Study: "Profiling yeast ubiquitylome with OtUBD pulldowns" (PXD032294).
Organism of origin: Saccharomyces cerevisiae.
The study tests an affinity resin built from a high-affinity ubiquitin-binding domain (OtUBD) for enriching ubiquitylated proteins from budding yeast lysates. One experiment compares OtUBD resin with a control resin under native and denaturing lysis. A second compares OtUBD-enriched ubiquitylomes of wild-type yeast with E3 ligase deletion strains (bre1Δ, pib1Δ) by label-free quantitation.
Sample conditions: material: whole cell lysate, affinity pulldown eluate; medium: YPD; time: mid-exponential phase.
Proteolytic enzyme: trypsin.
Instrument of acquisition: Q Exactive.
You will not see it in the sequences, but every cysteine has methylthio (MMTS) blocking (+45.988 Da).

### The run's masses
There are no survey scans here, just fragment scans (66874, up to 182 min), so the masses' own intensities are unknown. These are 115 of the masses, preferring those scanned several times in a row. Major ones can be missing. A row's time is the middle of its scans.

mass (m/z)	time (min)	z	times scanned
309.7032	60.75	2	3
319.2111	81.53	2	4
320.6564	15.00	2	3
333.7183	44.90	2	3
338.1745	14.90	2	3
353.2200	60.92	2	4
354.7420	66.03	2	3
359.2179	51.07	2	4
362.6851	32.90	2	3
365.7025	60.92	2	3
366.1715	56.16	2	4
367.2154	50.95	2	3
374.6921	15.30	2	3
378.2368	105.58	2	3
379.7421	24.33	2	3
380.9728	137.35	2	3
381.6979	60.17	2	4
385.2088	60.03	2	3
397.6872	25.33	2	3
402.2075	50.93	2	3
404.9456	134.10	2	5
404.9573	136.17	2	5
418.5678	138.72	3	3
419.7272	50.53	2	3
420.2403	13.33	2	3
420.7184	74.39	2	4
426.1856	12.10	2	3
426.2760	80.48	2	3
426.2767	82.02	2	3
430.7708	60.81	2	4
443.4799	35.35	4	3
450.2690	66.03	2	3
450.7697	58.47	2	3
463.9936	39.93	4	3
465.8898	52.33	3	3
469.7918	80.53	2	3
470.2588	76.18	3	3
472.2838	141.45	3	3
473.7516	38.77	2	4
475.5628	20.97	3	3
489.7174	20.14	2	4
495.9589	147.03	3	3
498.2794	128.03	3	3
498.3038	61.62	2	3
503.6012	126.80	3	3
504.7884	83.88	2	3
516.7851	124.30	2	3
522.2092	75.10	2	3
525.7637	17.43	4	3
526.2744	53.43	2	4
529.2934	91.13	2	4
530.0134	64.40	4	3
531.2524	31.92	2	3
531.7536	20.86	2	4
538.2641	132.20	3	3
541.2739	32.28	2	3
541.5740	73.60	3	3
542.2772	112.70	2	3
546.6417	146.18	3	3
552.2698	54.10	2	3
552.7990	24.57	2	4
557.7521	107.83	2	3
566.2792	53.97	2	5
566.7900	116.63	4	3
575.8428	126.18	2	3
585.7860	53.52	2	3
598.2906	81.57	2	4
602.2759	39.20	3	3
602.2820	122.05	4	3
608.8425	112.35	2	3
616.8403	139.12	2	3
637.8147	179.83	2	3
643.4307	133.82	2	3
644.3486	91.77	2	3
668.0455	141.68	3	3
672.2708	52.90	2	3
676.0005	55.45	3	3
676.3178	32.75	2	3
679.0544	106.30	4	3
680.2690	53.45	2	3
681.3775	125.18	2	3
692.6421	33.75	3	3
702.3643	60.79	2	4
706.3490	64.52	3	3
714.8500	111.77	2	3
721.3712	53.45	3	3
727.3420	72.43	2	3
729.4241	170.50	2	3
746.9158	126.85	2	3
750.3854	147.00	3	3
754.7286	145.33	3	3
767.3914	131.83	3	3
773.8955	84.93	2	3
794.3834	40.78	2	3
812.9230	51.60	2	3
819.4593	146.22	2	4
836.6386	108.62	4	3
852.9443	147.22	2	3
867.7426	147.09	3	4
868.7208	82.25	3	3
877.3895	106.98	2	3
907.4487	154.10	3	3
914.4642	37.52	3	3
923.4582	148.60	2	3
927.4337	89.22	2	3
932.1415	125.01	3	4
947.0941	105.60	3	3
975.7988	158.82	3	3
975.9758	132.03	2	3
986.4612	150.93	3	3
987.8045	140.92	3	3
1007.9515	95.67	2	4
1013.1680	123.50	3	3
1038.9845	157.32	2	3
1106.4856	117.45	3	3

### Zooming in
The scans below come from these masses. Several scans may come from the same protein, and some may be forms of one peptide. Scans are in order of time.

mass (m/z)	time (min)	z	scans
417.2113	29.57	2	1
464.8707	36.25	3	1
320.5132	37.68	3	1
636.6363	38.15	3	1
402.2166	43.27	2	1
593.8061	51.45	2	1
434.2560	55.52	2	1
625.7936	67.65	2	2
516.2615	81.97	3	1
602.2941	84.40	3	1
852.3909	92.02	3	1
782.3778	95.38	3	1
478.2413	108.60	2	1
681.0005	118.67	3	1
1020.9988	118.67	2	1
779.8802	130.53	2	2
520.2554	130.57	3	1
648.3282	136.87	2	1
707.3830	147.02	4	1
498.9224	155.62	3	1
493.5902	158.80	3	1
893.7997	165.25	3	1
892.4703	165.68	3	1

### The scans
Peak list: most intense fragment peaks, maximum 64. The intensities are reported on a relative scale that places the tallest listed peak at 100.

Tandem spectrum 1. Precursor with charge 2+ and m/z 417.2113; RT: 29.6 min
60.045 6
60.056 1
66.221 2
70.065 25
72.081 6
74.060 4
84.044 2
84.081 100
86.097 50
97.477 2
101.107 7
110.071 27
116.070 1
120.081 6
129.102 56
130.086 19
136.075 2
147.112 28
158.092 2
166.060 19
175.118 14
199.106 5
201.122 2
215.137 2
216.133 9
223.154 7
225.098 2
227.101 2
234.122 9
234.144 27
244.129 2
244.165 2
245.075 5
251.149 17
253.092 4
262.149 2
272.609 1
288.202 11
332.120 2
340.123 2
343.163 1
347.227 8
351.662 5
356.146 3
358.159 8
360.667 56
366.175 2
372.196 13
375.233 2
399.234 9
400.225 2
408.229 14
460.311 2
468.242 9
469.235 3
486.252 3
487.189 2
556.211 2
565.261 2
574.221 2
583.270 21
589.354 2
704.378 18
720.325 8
Peak labels: 60.045 [immonium S], 84.081 [immonium K-NH3], 86.097 [immonium L/I], 101.107 [immonium K], 110.071 [immonium H], 120.081 [immonium F], 129.102 [y1-H2O+], 130.086 [y1-NH3+], 147.112 [y1+], 216.133 [y2-H2O+], 223.154 [a2+], 225.098 [int HD-CO], 234.144 [y2+], 251.149 [b2+], 253.092 [int HD], 340.123 [int HDS], 351.662 [y6-H2O++], 360.667 [y6++], 366.175 [b3+], 468.242 [y4+], 487.189 [int HDSF], 565.261 [y5-H2O+], 583.270 [y5+], 720.325 [y6+]
First choice: IHDSFSK (almost certain, 99%)
Source protein: Uncharacterized protein YMR160W (YMR160W, Q03823)
Probably co-isolated: KDEILSK [z=2] - 244.129 [b2+], 347.227 [y3+], 460.311 [y4+], 486.252 [b4+], 589.354 [y5+], 704.378 [y6+]

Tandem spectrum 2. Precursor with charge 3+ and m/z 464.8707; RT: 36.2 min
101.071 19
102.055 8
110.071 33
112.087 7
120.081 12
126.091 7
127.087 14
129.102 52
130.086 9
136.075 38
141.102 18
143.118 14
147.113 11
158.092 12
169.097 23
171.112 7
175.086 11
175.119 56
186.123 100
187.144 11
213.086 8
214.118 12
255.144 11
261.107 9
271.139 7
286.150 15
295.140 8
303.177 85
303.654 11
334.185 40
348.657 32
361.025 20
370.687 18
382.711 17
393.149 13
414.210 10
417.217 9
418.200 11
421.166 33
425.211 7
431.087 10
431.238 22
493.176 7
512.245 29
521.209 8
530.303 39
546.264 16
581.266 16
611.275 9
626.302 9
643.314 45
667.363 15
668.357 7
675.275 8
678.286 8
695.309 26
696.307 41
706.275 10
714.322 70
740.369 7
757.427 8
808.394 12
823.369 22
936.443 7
Peak labels: 101.071 [immonium Q], 110.071 [immonium H], 112.087 [immonium R-NH3], 136.075 [immonium Y], 158.092 [y1-NH3+], 175.119 [y1+], 286.150 [y2-NH3+], 303.177 [y2+], 393.149 [b4-CH4SO+], 418.200 [y3+], 521.209 [b5-CH4SO+], 581.266 [y4+], 678.286 [y5-NH3+], 695.309 [y5+], 808.394 [y6+], 936.443 [y7+]
First choice: M(ox)N(deam)GHQLNYDQR (highly likely, 90%)
Source protein: Uncharacterized protein YMR160W (YMR160W, Q03823)

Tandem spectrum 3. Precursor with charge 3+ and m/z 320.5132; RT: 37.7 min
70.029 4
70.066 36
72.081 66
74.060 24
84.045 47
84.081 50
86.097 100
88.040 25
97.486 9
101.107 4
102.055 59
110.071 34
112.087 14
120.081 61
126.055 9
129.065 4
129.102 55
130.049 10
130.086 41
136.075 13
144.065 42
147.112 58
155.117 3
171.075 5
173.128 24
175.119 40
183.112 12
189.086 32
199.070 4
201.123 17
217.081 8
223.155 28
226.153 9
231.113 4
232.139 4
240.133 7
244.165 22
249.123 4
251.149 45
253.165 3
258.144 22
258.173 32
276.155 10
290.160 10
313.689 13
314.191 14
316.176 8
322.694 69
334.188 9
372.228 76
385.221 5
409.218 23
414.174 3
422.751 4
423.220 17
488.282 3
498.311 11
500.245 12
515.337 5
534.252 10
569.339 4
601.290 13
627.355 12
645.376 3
Peak labels: 72.081 [immonium V], 74.060 [immonium T], 84.045 [immonium E-H2O], 86.097 [immonium L/I], 88.040 [a1+], 102.055 [immonium E], 112.087 [immonium R-NH3], 175.119 [y1+], 189.086 [a2+], 199.070 [b2-H2O+], 217.081 [b2+], 258.173 [y4++], 313.689 [y5-H2O++], 314.191 [y2-NH3+], 322.694 [y5++], 372.228 [y6++], 422.751 [y7++], 498.311 [y4-NH3+], 515.337 [y4+], 627.355 [y5-NH3+]
First choice: DTVEALRR (almost certain, 98%)
Source protein: Uncharacterized protein YMR160W (YMR160W, Q03823)

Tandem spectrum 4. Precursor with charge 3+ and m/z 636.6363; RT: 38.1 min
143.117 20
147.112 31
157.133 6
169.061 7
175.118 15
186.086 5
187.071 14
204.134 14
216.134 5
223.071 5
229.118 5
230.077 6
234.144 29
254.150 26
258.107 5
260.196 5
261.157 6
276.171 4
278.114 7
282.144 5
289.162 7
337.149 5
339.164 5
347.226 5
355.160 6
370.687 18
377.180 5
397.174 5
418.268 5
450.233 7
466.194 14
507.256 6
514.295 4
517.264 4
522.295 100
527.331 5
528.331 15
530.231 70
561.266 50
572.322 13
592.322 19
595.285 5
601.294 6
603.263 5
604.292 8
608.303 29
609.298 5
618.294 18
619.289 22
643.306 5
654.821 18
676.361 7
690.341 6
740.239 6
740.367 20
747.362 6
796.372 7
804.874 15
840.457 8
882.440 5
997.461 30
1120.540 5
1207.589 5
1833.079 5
Peak labels: 147.112 [y1+], 169.061 [b2-H2O+], 187.071 [b2+], 216.134 [y2-H2O+], 234.144 [y2+], 282.144 [b3-H2O+], 347.226 [y3+], 397.174 [b4-H2O+], 517.264 [y9++], 595.285 [y11-H2O++], 604.292 [y11++], 654.821 [y12++], 676.361 [y6+], 690.341 [y13++], 747.362 [y14++], 804.874 [y15++], 1207.589 [y11+]
First choice: EGIDNATSSNDKNNTLSK (almost certain, 99%)
Source protein: Paxillin-like protein 1 (PXL1, P36166)

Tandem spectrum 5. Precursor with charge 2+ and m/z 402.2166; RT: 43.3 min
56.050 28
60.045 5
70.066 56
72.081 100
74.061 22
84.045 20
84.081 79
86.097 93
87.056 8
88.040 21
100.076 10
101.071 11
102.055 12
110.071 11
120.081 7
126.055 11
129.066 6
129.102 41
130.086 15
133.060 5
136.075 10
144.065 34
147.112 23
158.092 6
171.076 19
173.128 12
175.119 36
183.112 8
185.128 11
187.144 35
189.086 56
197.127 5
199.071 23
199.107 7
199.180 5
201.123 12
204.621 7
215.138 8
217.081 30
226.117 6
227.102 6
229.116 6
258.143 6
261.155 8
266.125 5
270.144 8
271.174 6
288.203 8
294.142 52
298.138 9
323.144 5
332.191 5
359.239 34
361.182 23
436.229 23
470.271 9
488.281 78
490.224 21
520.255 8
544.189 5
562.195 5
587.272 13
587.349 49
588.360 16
Against scan 3, this peptide measures about 156.10 Da lighter. Recurring here: that scan's b2+ and y1+. Shifted by that mass: scan 3's y4+ to 359.239 (y3+ here).
Peak labels: 72.081 [immonium V], 74.061 [immonium T], 84.045 [immonium E-H2O], 86.097 [immonium L/I], 88.040 [a1+], 102.055 [immonium E], 158.092 [y1-NH3+], 173.128 [int TV-CO], 175.119 [y1+], 183.112 [int TV-H2O], 185.128 [int AL], 189.086 [a2+], 199.071 [b2-H2O+], 201.123 [int TV], 217.081 [b2+], 229.116 [int VE], 271.174 [y2-NH3+], 288.203 [y2+], 298.138 [b3-H2O+], 359.239 [y3+], 470.271 [y4-H2O+], 488.281 [y4+], 587.349 [y5+]
First choice: DTVEALR (almost certain, 98%)
Source protein: Uncharacterized protein YMR160W (YMR160W, Q03823)

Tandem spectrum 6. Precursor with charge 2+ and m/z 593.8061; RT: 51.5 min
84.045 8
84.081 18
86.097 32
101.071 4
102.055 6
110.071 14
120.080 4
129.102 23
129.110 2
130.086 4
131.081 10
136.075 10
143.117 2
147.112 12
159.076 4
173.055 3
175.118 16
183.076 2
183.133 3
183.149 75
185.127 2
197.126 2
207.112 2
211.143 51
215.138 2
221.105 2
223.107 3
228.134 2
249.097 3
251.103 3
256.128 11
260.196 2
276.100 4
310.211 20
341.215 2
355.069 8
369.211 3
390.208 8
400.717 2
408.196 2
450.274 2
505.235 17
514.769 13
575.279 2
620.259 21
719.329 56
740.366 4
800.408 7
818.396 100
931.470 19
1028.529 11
Peak labels: 86.097 [immonium L/I], 131.081 [a2+], 159.076 [b2+], 175.118 [y1+], 183.149 [int PI-CO], 211.143 [int PI], 228.134 [a3+], 256.128 [b3+], 310.211 [int PIV], 341.215 [a4+], 369.211 [b4+], 390.208 [y3+], 450.274 [b5-H2O+], 505.235 [y4+], 514.769 [y9++], 620.259 [y5+], 719.329 [y6+], 818.396 [y7+], 931.470 [y8+], 1028.529 [y9+]
First choice: SAPIVVDDNTR (almost certain, 99%)
Source protein: Uncharacterized protein YMR160W (YMR160W, Q03823)

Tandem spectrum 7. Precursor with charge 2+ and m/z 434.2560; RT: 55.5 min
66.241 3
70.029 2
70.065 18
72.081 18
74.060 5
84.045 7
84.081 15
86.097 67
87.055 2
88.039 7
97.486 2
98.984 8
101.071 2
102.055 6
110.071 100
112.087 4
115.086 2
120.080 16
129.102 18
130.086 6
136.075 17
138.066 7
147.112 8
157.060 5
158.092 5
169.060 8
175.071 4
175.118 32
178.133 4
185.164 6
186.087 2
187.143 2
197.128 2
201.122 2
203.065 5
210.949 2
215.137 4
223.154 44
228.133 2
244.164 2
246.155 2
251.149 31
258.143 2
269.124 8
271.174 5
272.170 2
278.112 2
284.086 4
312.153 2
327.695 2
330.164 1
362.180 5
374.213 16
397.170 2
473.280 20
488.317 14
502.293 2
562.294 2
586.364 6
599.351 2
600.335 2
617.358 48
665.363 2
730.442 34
Peak labels: 84.045 [immonium E-H2O], 86.097 [immonium L/I], 102.055 [immonium E], 110.071 [immonium H], 112.087 [immonium R-NH3], 158.092 [y1-NH3+], 175.118 [y1+], 201.122 [int SI], 223.154 [a2+], 251.149 [b2+], 271.174 [y2-NH3+], 312.153 [int LES-H2O], 330.164 [int LES], 362.180 [b3-H2O+], 488.317 [y4+], 562.294 [b5-H2O+], 599.351 [y5-H2O+], 600.335 [y5-NH3+], 617.358 [y5+], 730.442 [y6+]
First choice: HLESILR (almost certain, 99%)
Source protein: DNA replication licensing factor MCM2 (MCM2, P29469)

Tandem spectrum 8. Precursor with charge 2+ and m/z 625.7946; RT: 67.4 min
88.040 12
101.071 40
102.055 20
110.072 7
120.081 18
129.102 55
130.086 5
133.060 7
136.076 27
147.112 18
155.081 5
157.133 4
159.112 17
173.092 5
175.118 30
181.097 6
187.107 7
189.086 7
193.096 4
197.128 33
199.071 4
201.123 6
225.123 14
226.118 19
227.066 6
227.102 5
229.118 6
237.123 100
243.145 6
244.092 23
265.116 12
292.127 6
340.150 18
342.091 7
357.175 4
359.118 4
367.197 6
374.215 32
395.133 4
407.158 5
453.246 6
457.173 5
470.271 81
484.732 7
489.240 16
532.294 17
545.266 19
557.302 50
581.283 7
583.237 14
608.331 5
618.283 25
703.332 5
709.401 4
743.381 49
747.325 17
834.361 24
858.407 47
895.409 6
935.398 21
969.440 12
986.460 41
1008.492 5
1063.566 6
Peak labels: 88.040 [immonium D], 101.071 [immonium Q], 136.076 [immonium Y], 175.118 [y1+], 237.123 [a2+], 244.092 [int QD], 265.116 [b2+], 292.127 [int YQ], 453.246 [y4-NH3+], 470.271 [y4+], 484.732 [y8-H2O++], 557.302 [y5+], 743.381 [y6+], 858.407 [y7+], 969.440 [y8-NH3+], 986.460 [y8+]
First choice: TYQDWSPPTR (almost certain, 99%)
Source protein: Uncharacterized protein YMR160W (YMR160W, Q03823)

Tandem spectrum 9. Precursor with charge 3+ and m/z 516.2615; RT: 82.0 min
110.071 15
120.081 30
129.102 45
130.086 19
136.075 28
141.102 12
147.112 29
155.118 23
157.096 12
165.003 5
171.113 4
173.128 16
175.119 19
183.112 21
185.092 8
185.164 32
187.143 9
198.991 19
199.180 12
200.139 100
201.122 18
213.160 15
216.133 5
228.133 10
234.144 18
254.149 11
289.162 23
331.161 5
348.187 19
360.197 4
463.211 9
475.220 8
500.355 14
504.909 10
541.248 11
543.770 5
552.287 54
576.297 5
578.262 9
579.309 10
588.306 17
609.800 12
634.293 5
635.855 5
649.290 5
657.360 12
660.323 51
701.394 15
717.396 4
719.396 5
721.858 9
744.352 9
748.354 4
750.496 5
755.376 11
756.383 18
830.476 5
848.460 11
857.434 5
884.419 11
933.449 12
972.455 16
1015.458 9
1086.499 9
Peak labels: 129.102 [y1-H2O+], 130.086 [y1-NH3+], 147.112 [y1+], 200.139 [a2+], 216.133 [y2-H2O+], 228.133 [b2+], 234.144 [y2+], 331.161 [y3-NH3+], 348.187 [y3+], 463.211 [y4+], 543.770 [y9-NH3++], 552.287 [y9++], 576.297 [y5+], 609.800 [y10++], 660.323 [y11++]
First choice: NITDLREEIDNSK (almost certain, 99%)
Source protein: Paxillin-like protein 1 (PXL1, P36166)

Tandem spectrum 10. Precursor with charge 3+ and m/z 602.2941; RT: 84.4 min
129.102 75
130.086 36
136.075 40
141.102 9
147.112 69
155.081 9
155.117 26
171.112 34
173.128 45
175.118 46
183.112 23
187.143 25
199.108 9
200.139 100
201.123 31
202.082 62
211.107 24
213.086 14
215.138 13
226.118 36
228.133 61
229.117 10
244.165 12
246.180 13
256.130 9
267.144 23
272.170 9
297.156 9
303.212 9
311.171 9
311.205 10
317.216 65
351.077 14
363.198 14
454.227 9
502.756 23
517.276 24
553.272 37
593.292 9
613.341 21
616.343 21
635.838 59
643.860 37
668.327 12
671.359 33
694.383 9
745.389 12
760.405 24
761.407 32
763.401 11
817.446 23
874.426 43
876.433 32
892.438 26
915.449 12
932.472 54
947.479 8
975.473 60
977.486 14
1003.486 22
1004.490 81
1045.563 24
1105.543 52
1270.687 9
Peak labels: 175.118 [y1+], 200.139 [y3-NH3++], 202.082 [b2+], 226.118 [int APG], 297.156 [int APGA], 303.212 [y2+], 351.077 [b3+], 454.227 [int PGAID], 635.838 [y12++], 671.359 [y13++], 817.446 [y7+], 915.449 [y8-NH3+], 932.472 [y8+], 1045.563 [y9+]
First choice: SNCIAPGAIDNTEGLKR (almost certain, 99%)
Source protein: Peroxisomal 2,4-dienoyl-CoA reductase SPS19 [(3E)-enoyl-CoA-producing] (SPS19, P32573)

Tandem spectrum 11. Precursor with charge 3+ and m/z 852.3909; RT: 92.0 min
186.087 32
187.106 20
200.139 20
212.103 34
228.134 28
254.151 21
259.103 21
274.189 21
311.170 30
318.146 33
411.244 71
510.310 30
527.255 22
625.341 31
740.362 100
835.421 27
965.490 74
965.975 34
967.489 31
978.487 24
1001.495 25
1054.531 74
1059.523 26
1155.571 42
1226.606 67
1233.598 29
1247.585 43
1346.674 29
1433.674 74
Peak labels: 186.087 [b2+], 200.139 [int NL-CO], 228.134 [int NL], 274.189 [y2+], 411.244 [y3+], 510.310 [y4+], 527.255 [b5+], 625.341 [y5+], 740.362 [y6+], 967.489 [y8+], 1054.531 [y9+], 1155.571 [y10+], 1226.606 [y11+]
First choice: NANNLNLDTDDEATSNIN(deam)DVHVR (highly likely, 95%)
Source protein: Uncharacterized protein YMR160W (YMR160W, Q03823)

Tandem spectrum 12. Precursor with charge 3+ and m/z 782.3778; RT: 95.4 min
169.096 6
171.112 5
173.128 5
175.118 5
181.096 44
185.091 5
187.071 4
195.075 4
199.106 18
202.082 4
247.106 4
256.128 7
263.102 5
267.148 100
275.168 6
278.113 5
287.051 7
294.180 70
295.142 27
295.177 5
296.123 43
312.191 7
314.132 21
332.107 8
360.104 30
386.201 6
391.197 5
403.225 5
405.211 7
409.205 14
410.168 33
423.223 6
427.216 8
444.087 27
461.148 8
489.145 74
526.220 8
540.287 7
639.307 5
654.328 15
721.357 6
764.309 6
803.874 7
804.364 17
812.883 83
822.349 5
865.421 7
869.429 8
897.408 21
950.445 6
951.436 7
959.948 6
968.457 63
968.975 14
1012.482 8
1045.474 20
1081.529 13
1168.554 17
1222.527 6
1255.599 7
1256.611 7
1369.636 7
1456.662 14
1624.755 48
Peak labels: 169.096 [int PA], 171.112 [int PT-CO], 181.096 [int PT-H2O], 199.106 [int PT], 202.082 [int SN], 256.128 [int PAS], 263.102 [int FD], 267.148 [a2+], 275.168 [y2+], 294.180 [int PTL-H2O], 295.142 [b2+], 296.123 [int DPT-H2O], 312.191 [int PTL], 314.132 [int DPT], 386.201 [y3-NH3+], 403.225 [y3+], 410.168 [b3+], 427.216 [int DPTL], 540.287 [y4+], 654.328 [y5+], 721.357 [b6+], 803.874 [y15-H2O++], 804.364 [y15-NH3++], 812.883 [y15++], 869.429 [y16++], 897.408 [y7+], 950.445 [y8-H2O+], 951.436 [y8-NH3+], 959.948 [y18-NH3++], 968.457 [y8+], 1081.529 [y9+], 1168.554 [y10+], 1255.599 [y11+], 1256.611 [y11+ isotope], 1369.636 [y12+], 1456.662 [y13+], 1624.755 [y15+]
First choice: FFDPTLPASNSSIANENHQQK (almost certain, 99%)
Source protein: GTPase-activating protein BEM2/IPL2 (BEM2, P39960)

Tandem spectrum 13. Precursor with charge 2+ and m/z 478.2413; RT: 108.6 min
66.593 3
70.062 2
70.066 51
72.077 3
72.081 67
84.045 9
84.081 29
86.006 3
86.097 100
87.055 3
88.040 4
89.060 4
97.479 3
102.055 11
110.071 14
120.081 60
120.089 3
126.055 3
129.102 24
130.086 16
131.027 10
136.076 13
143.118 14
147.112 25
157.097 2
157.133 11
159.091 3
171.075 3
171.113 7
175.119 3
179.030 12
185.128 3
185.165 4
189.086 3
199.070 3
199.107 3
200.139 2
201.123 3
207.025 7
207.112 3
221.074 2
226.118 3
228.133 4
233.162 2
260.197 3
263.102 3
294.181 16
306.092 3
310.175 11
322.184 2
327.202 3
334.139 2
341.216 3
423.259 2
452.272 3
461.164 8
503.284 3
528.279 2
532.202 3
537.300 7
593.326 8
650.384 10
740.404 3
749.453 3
Peak labels: 72.081 [immonium V], 84.081 [immonium K-NH3], 86.097 [immonium L/I], 87.055 [immonium N], 129.102 [y1-H2O+], 130.086 [y1-NH3+], 136.076 [immonium Y], 147.112 [y1+], 179.030 [a2+], 200.139 [int LN-CO], 207.025 [b2+], 228.133 [int LN], 306.092 [b3+], 310.175 [y2+], 327.202 [int VLN], 341.216 [int LNL], 423.259 [y3+], 537.300 [y4+], 650.384 [y5+], 749.453 [y6+]
First choice: GCVLNLYK (almost certain, 99%)
Source protein: GTPase-activating protein BEM2/IPL2 (BEM2, P39960)

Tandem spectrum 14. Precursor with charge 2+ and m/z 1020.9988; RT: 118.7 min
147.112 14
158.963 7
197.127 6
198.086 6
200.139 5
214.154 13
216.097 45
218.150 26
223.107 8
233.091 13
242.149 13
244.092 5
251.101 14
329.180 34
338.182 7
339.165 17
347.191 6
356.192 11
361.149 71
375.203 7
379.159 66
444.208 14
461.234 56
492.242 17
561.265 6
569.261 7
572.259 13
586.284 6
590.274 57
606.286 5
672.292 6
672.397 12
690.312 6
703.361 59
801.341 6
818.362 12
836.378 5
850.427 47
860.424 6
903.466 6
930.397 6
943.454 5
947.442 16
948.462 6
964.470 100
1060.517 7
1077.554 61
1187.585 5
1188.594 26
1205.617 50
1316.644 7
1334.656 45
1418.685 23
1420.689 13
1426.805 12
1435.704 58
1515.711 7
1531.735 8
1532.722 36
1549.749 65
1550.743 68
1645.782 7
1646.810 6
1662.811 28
Peak labels: 147.112 [y1+], 198.086 [int SQ-H2O], 200.139 [y2-H2O+], 214.154 [int QL-CO], 216.097 [int SQ], 218.150 [y2+], 223.107 [a2+], 233.091 [b2-H2O+], 242.149 [int QL], 244.092 [int EN], 251.101 [b2+], 329.180 [y3-H2O+], 347.191 [y3+], 356.192 [int QLN], 361.149 [b3-H2O+], 375.203 [int INF], 379.159 [b3+], 444.208 [y4-NH3+], 461.234 [y4+], 492.242 [b4+], 590.274 [y5+], 606.286 [b5+], 690.312 [b6-NH3+], 703.361 [y6+], 818.362 [b7-H2O+], 836.378 [b7+], 850.427 [y7+], 947.442 [y8-NH3+], 964.470 [y8+], 1060.517 [y9-NH3+], 1077.554 [y9+], 1188.594 [y10-NH3+], 1205.617 [y10+], 1316.644 [y11-H2O+], 1334.656 [y11+], 1418.685 [y12-NH3+], 1435.704 [y12+], 1531.735 [y13-H2O+], 1532.722 [y13-NH3+], 1549.749 [y13+], 1550.743 [y13+ isotope]
First choice: YSQLNTEQINFLENEAK (almost certain, 99%)
Source protein: Uncharacterized protein YMR160W (YMR160W, Q03823)

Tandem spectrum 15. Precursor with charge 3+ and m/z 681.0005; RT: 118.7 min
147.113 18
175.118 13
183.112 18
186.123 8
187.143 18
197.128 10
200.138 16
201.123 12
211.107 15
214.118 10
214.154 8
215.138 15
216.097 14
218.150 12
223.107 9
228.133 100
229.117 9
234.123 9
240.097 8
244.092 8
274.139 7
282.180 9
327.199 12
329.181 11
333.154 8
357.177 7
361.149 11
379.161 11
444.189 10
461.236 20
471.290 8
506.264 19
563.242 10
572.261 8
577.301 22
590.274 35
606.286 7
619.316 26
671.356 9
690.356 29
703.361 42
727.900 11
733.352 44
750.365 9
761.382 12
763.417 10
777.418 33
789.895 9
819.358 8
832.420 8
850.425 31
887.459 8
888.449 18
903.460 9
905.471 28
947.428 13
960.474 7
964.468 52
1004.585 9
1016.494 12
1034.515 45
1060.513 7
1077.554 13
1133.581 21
Same neutral mass as scan 14, in a different charge state and at about the same time. Shared peaks include scan 14's y1+, y2+, y4+, y5+, y6+, y7+, y8+ and y9+.
Peak labels: 147.113 [y1+], 200.138 [y2-H2O+], 201.123 [y2-NH3+], 218.150 [y2+], 223.107 [a2+], 329.181 [y3-H2O+], 357.177 [int LEN], 361.149 [b3-H2O+], 379.161 [b3+], 461.236 [y4+], 572.261 [y5-H2O+], 590.274 [y5+], 606.286 [b5+], 703.361 [y6+], 832.420 [y7-H2O+], 850.425 [y7+], 964.468 [y8+], 1077.554 [y9+]
First choice: YSQLNTEQINFLENEAK (almost certain, 99%)
Source protein: Uncharacterized protein YMR160W (YMR160W, Q03823)

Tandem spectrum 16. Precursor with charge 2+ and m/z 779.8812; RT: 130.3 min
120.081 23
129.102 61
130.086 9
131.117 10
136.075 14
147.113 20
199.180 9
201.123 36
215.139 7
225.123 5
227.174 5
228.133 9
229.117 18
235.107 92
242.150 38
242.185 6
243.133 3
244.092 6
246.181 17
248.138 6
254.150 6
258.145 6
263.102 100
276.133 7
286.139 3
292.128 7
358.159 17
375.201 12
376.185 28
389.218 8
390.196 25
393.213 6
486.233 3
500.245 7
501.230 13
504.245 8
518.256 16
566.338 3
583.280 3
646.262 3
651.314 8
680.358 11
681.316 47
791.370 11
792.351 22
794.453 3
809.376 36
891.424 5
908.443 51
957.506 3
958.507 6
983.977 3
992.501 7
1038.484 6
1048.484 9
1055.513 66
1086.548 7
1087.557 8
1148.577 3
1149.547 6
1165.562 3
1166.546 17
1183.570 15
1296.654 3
Peak labels: 120.081 [immonium F], 129.102 [y1-H2O+], 130.086 [y1-NH3+], 136.075 [immonium Y], 147.113 [y1+], 228.133 [int VQ], 235.107 [a2+], 242.150 [int LQ], 244.092 [int NE], 248.138 [int QF-CO], 258.145 [y2-H2O+], 263.102 [b2+], 276.133 [int QF], 292.128 [int QY], 375.201 [int QFV], 376.185 [b3+], 389.218 [int FLQ], 390.196 [y3+], 486.233 [b4-H2O+], 500.245 [y4-H2O+], 501.230 [y4-NH3+], 504.245 [b4+], 518.256 [y4+], 583.280 [y9-H2O++], 651.314 [b5+], 681.316 [y5+], 791.370 [y6-H2O+], 792.351 [y6-NH3+], 809.376 [y6+], 891.424 [y7-NH3+], 908.443 [y7+], 1038.484 [y8-NH3+], 1055.513 [y8+], 1165.562 [y9-H2O+], 1166.546 [y9-NH3+], 1183.570 [y9+], 1296.654 [y10+]
First choice: DFLQFVQYQNEK (almost certain, 99%)
Source protein: Uncharacterized protein YMR160W (YMR160W, Q03823)

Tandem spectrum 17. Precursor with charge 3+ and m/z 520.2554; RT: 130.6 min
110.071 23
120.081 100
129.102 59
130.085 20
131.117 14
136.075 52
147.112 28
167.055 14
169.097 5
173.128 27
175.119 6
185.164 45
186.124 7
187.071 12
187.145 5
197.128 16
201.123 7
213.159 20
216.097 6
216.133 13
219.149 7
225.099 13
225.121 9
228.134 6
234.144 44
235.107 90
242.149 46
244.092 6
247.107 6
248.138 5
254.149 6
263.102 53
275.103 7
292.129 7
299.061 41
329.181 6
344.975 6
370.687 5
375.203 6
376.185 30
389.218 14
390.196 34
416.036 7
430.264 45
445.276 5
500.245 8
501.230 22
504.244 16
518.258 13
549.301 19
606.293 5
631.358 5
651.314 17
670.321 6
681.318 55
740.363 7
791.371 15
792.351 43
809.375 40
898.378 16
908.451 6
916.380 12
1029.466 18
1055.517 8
Same neutral mass as scan 16, in a different charge state and at about the same time. The peaks in common include that scan's b5+, y1+, y3+, y4+, y5+, y6+, y7+ and y8+.
Peak labels: 120.081 [immonium F], 129.102 [y1-H2O+], 130.085 [y1-NH3+], 136.075 [immonium Y], 147.112 [y1+], 216.097 [int NE-CO], 228.134 [int VQ], 235.107 [a2+], 242.149 [int LQ], 244.092 [int NE], 263.102 [b2+], 292.129 [int QY], 375.203 [int QFV], 376.185 [b3+], 389.218 [int FLQ], 390.196 [y3+], 500.245 [y4-H2O+], 501.230 [y4-NH3+], 504.244 [b4+], 518.258 [y4+], 651.314 [b5+], 681.318 [y5+], 791.371 [y6-H2O+], 792.351 [y6-NH3+], 809.375 [y6+], 908.451 [y7+], 1055.517 [y8+]
First choice: DFLQFVQYQNEK (almost certain, 99%)
Source protein: Uncharacterized protein YMR160W (YMR160W, Q03823)

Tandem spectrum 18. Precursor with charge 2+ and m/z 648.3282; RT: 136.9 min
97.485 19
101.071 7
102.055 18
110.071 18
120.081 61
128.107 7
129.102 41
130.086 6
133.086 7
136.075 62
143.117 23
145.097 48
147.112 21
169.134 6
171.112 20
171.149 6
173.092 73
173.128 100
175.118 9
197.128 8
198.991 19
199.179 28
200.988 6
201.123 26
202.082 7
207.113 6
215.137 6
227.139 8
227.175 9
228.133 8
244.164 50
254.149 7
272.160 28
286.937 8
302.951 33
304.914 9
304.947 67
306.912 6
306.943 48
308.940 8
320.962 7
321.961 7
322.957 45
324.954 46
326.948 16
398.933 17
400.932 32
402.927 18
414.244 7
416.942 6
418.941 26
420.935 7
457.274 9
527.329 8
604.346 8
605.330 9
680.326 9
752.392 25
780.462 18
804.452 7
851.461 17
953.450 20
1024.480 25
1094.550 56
Peak labels: 120.081 [immonium F], 129.102 [y1-H2O+], 130.086 [y1-NH3+], 145.097 [a2+], 147.112 [y1+], 173.092 [b2+], 227.139 [y2-NH3+], 244.164 [y2+], 254.149 [b3-H2O+], 272.160 [b3+], 457.274 [y5+], 604.346 [y6+], 804.452 [y8+], 953.450 [y9+], 1024.480 [y10+]
First choice: TAVACSLFGGVPK (almost certain, 99%)
Source protein: DNA replication licensing factor MCM2 (MCM2, P29469)

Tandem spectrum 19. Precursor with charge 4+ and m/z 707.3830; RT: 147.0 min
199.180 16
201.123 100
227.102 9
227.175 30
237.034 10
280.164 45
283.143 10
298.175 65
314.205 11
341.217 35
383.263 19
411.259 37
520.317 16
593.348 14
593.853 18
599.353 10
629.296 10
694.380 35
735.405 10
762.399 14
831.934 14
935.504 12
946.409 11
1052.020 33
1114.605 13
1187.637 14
Peak labels: 201.123 [b2+], 280.164 [int LPS-H2O], 298.175 [int LPS], 314.205 [b3+], 383.263 [a4+], 411.259 [b4+], 694.380 [y6+], 831.934 [y14++], 1052.020 [y18++], 1187.637 [y10+]
First choice: SILPSILPEVDSM(ox)QLHDLKPSYSLK (highly likely, 90%)
Source protein: GTPase-activating protein BEM2/IPL2 (BEM2, P39960)

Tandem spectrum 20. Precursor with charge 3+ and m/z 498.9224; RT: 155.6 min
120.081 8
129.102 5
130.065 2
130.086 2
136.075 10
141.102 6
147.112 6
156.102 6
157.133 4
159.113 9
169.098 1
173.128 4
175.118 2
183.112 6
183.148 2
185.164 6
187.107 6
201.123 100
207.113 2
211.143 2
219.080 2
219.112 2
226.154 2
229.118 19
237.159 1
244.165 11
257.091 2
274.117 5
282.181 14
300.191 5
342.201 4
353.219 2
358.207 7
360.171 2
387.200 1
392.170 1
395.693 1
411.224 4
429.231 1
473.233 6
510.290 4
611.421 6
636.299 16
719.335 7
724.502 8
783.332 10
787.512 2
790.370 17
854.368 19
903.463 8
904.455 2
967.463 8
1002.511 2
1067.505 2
Peak labels: 129.102 [y1-H2O+], 130.086 [y1-NH3+], 136.075 [immonium Y], 147.112 [y1+], 159.113 [int SV-CO], 169.098 [int SV-H2O], 187.107 [int SV], 201.123 [a2+], 219.080 [int AM(ox)], 226.154 [y2-H2O+], 229.118 [b2+], 244.165 [y2+], 282.181 [int LSV-H2O], 300.191 [int LSV], 342.201 [b3+], 358.207 [y3+], 360.171 [y6-CH4SO++], 392.170 [y6++], 411.224 [b4-H2O+], 429.231 [b4+], 473.233 [y4+], 510.290 [b5-H2O+], 636.299 [y5+], 719.335 [y6-CH4SO+], 783.332 [y6+], 790.370 [y7-CH4SO+], 854.368 [y7+], 967.463 [y8+]
First choice: DILSVLAM(ox)YDNPK (almost certain, 99%)
Source protein: Uncharacterized protein YMR160W (YMR160W, Q03823)

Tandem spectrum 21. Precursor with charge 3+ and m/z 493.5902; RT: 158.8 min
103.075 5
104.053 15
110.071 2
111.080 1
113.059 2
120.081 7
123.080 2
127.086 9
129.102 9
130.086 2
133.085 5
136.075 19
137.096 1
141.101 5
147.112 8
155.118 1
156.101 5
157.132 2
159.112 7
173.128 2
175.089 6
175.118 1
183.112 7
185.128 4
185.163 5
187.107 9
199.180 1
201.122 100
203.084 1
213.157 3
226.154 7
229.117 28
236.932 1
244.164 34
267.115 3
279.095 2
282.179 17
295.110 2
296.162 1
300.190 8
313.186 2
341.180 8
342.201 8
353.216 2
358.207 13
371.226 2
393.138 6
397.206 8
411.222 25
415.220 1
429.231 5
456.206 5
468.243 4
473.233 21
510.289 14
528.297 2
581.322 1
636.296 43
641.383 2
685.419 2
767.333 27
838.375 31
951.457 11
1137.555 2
Relative to scan 20, the neutral mass is about 16.00 Da lighter. The peaks in common include scan 20's b2+, b3+, b4+, y1+, y2+, y3+, y4+ and y5+. Shifted by that mass: scan 20's y6+ to 767.333, y7+ to 838.375, y8+ to 951.457.
Peak labels: 104.053 [immonium M], 129.102 [y1-H2O+], 130.086 [y1-NH3+], 136.075 [immonium Y], 147.112 [y1+], 157.132 [int LA-CO], 159.112 [int SV-CO], 175.089 [int AM-CO], 185.128 [int LA], 185.163 [int VL-CO], 187.107 [int SV], 201.122 [a2+], 203.084 [int AM], 213.157 [int VL], 226.154 [y2-H2O+], 229.117 [b2+], 244.164 [y2+], 267.115 [int MY-CO], 279.095 [int YD], 282.179 [int LSV-H2O], 295.110 [int MY], 300.190 [int LSV], 341.180 [y3-NH3+], 342.201 [b3+], 358.207 [y3+], 371.226 [int SVLA], 393.138 [int YDN], 411.222 [b4-H2O+], 429.231 [b4+], 456.206 [y4-NH3+], 473.233 [y4+], 510.289 [b5-H2O+], 528.297 [b5+], 636.296 [y5+], 641.383 [b6+], 767.333 [y6+], 838.375 [y7+], 951.457 [y8+], 1137.555 [y10+]
First choice: DILSVLAMYDNPK (almost certain, 99%)
Source protein: Uncharacterized protein YMR160W (YMR160W, Q03823)

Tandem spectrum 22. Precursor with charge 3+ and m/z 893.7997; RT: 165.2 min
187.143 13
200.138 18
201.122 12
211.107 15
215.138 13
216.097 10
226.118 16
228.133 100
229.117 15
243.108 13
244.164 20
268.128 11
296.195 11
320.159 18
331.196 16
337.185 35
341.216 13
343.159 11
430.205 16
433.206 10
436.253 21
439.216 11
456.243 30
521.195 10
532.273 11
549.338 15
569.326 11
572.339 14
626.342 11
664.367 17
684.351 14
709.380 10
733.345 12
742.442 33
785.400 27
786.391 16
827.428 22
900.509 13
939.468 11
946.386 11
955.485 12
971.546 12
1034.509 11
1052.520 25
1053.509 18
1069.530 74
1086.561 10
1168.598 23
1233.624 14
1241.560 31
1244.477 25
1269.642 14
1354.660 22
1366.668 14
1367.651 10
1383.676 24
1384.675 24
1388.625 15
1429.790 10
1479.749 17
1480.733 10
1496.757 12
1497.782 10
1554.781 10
Peak labels: 200.138 [a2+], 201.122 [int SI], 211.107 [b2-NH3+], 216.097 [int NT], 228.133 [b2+], 229.117 [int ID], 243.108 [int NQ], 320.159 [y2-NH3+], 337.185 [y2+], 341.216 [b3+], 343.159 [int NID], 436.253 [y3+], 439.216 [b4-NH3+], 456.243 [b4+], 521.195 [int NQYD], 549.338 [y4+], 569.326 [b5+], 664.367 [y5+], 684.351 [b6+], 785.400 [b7+], 827.428 [y6+], 955.485 [y7+], 1052.520 [b10-H2O+], 1053.509 [b10-NH3+], 1069.530 [y8+], 1168.598 [y9+], 1269.642 [y10+], 1366.668 [y11-NH3+], 1383.676 [y11+], 1384.675 [y11+ isotope], 1479.749 [y12-NH3+], 1496.757 [y12+]
First choice: LNIDLDTPTSILNTVNQYDLVW(kyn)K (highly likely, 90%)
Source protein: Uncharacterized protein YMR160W (YMR160W, Q03823)

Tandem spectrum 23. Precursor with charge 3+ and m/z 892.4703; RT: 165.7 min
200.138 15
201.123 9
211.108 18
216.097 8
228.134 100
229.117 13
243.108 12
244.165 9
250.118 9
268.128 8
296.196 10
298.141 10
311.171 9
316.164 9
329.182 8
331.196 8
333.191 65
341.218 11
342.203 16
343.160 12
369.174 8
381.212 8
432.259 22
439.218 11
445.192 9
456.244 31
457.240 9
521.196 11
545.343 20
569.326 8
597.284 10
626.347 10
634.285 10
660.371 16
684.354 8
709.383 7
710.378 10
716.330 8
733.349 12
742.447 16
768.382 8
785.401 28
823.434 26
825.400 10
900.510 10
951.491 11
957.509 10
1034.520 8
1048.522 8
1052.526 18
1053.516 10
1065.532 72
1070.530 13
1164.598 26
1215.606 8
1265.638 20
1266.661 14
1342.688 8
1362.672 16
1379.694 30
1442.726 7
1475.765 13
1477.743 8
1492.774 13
Compared with scan 22, the neutral mass is about 3.99 Da lighter. Shared peaks include scan 22's b2+, b3+, b4+, b5+, b6+ and b7+. Shifted by that mass: scan 22's y2+ to 333.191, y3+ to 432.259, y4+ to 545.343, y5+ to 660.371, y6+ to 823.434.
Peak labels: 200.138 [a2+], 201.123 [int SI], 211.108 [b2-NH3+], 216.097 [int NT], 228.134 [b2+], 229.117 [int ID], 243.108 [int NQ], 311.171 [int LNT-H2O], 316.164 [y2-NH3+], 329.182 [int LNT], 333.191 [y2+], 341.218 [b3+], 342.203 [int IDL], 343.160 [int NID], 432.259 [y3+], 439.218 [b4-NH3+], 445.192 [int DLDT], 456.244 [b4+], 521.196 [int NQYD], 545.343 [y4+], 569.326 [b5+], 626.347 [int PTSILN], 660.371 [y5+], 684.354 [b6+], 768.382 [b7-NH3+], 785.401 [b7+], 823.434 [y6+], 951.491 [y7+], 1052.526 [b10-H2O+], 1065.532 [y8+], 1070.530 [b10+], 1164.598 [y9+], 1265.638 [y10+], 1362.672 [y11-NH3+], 1379.694 [y11+], 1492.774 [y12+]
First choice: LNIDLDTPTSILNTVNQYDLVWK (almost certain, 99%)
Source protein: Uncharacterized protein YMR160W (YMR160W, Q03823)

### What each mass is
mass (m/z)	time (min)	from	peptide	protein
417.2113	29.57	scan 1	IHDSFSK	YMR160W
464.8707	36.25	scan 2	M(ox)N(deam)GHQLNYDQR	YMR160W
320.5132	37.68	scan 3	DTVEALRR	YMR160W
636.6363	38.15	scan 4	EGIDNATSSNDKNNTLSK	PXL1
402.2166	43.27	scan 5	DTVEALR	YMR160W
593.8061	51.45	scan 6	SAPIVVDDNTR	YMR160W
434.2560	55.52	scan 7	HLESILR	MCM2
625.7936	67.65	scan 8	TYQDWSPPTR	YMR160W
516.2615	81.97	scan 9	NITDLREEIDNSK	PXL1
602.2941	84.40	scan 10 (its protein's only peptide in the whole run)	SNCIAPGAIDNTEGLKR	SPS19 (rests on one peptide)
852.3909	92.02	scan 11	NANNLNLDTDDEATSNIN(deam)DVHVR	YMR160W
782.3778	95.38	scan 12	FFDPTLPASNSSIANENHQQK	BEM2
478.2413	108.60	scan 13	GCVLNLYK	BEM2
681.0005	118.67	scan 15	YSQLNTEQINFLENEAK	YMR160W
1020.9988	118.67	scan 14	YSQLNTEQINFLENEAK	YMR160W
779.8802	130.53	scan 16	DFLQFVQYQNEK	YMR160W
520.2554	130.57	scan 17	DFLQFVQYQNEK	YMR160W
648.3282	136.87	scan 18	TAVACSLFGGVPK	MCM2
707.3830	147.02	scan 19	SILPSILPEVDSM(ox)QLHDLKPSYSLK	BEM2
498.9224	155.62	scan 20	DILSVLAM(ox)YDNPK	YMR160W
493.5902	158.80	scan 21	DILSVLAMYDNPK	YMR160W
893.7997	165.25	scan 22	LNIDLDTPTSILNTVNQYDLVW(kyn)K	YMR160W
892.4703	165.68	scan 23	LNIDLDTPTSILNTVNQYDLVWK	YMR160W

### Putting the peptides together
- Scans 1, 2, 3, 5, 6, 8, 11, 14, 15, 16, 17, 20, 21, 22 and 23: 11 peptides of Uncharacterized protein YMR160W (YMR160W, Q03823). These scans cover residues 100-127, 511-533, 614-624, 646-657, 696-725, 765-772, 779-788 and 795-807 of its 816 residues.
- Scans 4 and 9: 2 peptides of Paxillin-like protein 1 (PXL1, P36166). These scans cover residues 506-518 and 680-697 of its 706 residues.
- Scans 7 and 18: 2 peptides of DNA replication licensing factor MCM2 (MCM2, P29469). These scans cover residues 513-525 and 809-815 of its 868 residues.
- Scans 12, 13 and 19: 3 peptides of GTPase-activating protein BEM2/IPL2 (BEM2, P39960). These scans cover residues 328-335, 344-364 and 1869-1893 of its 2167 residues.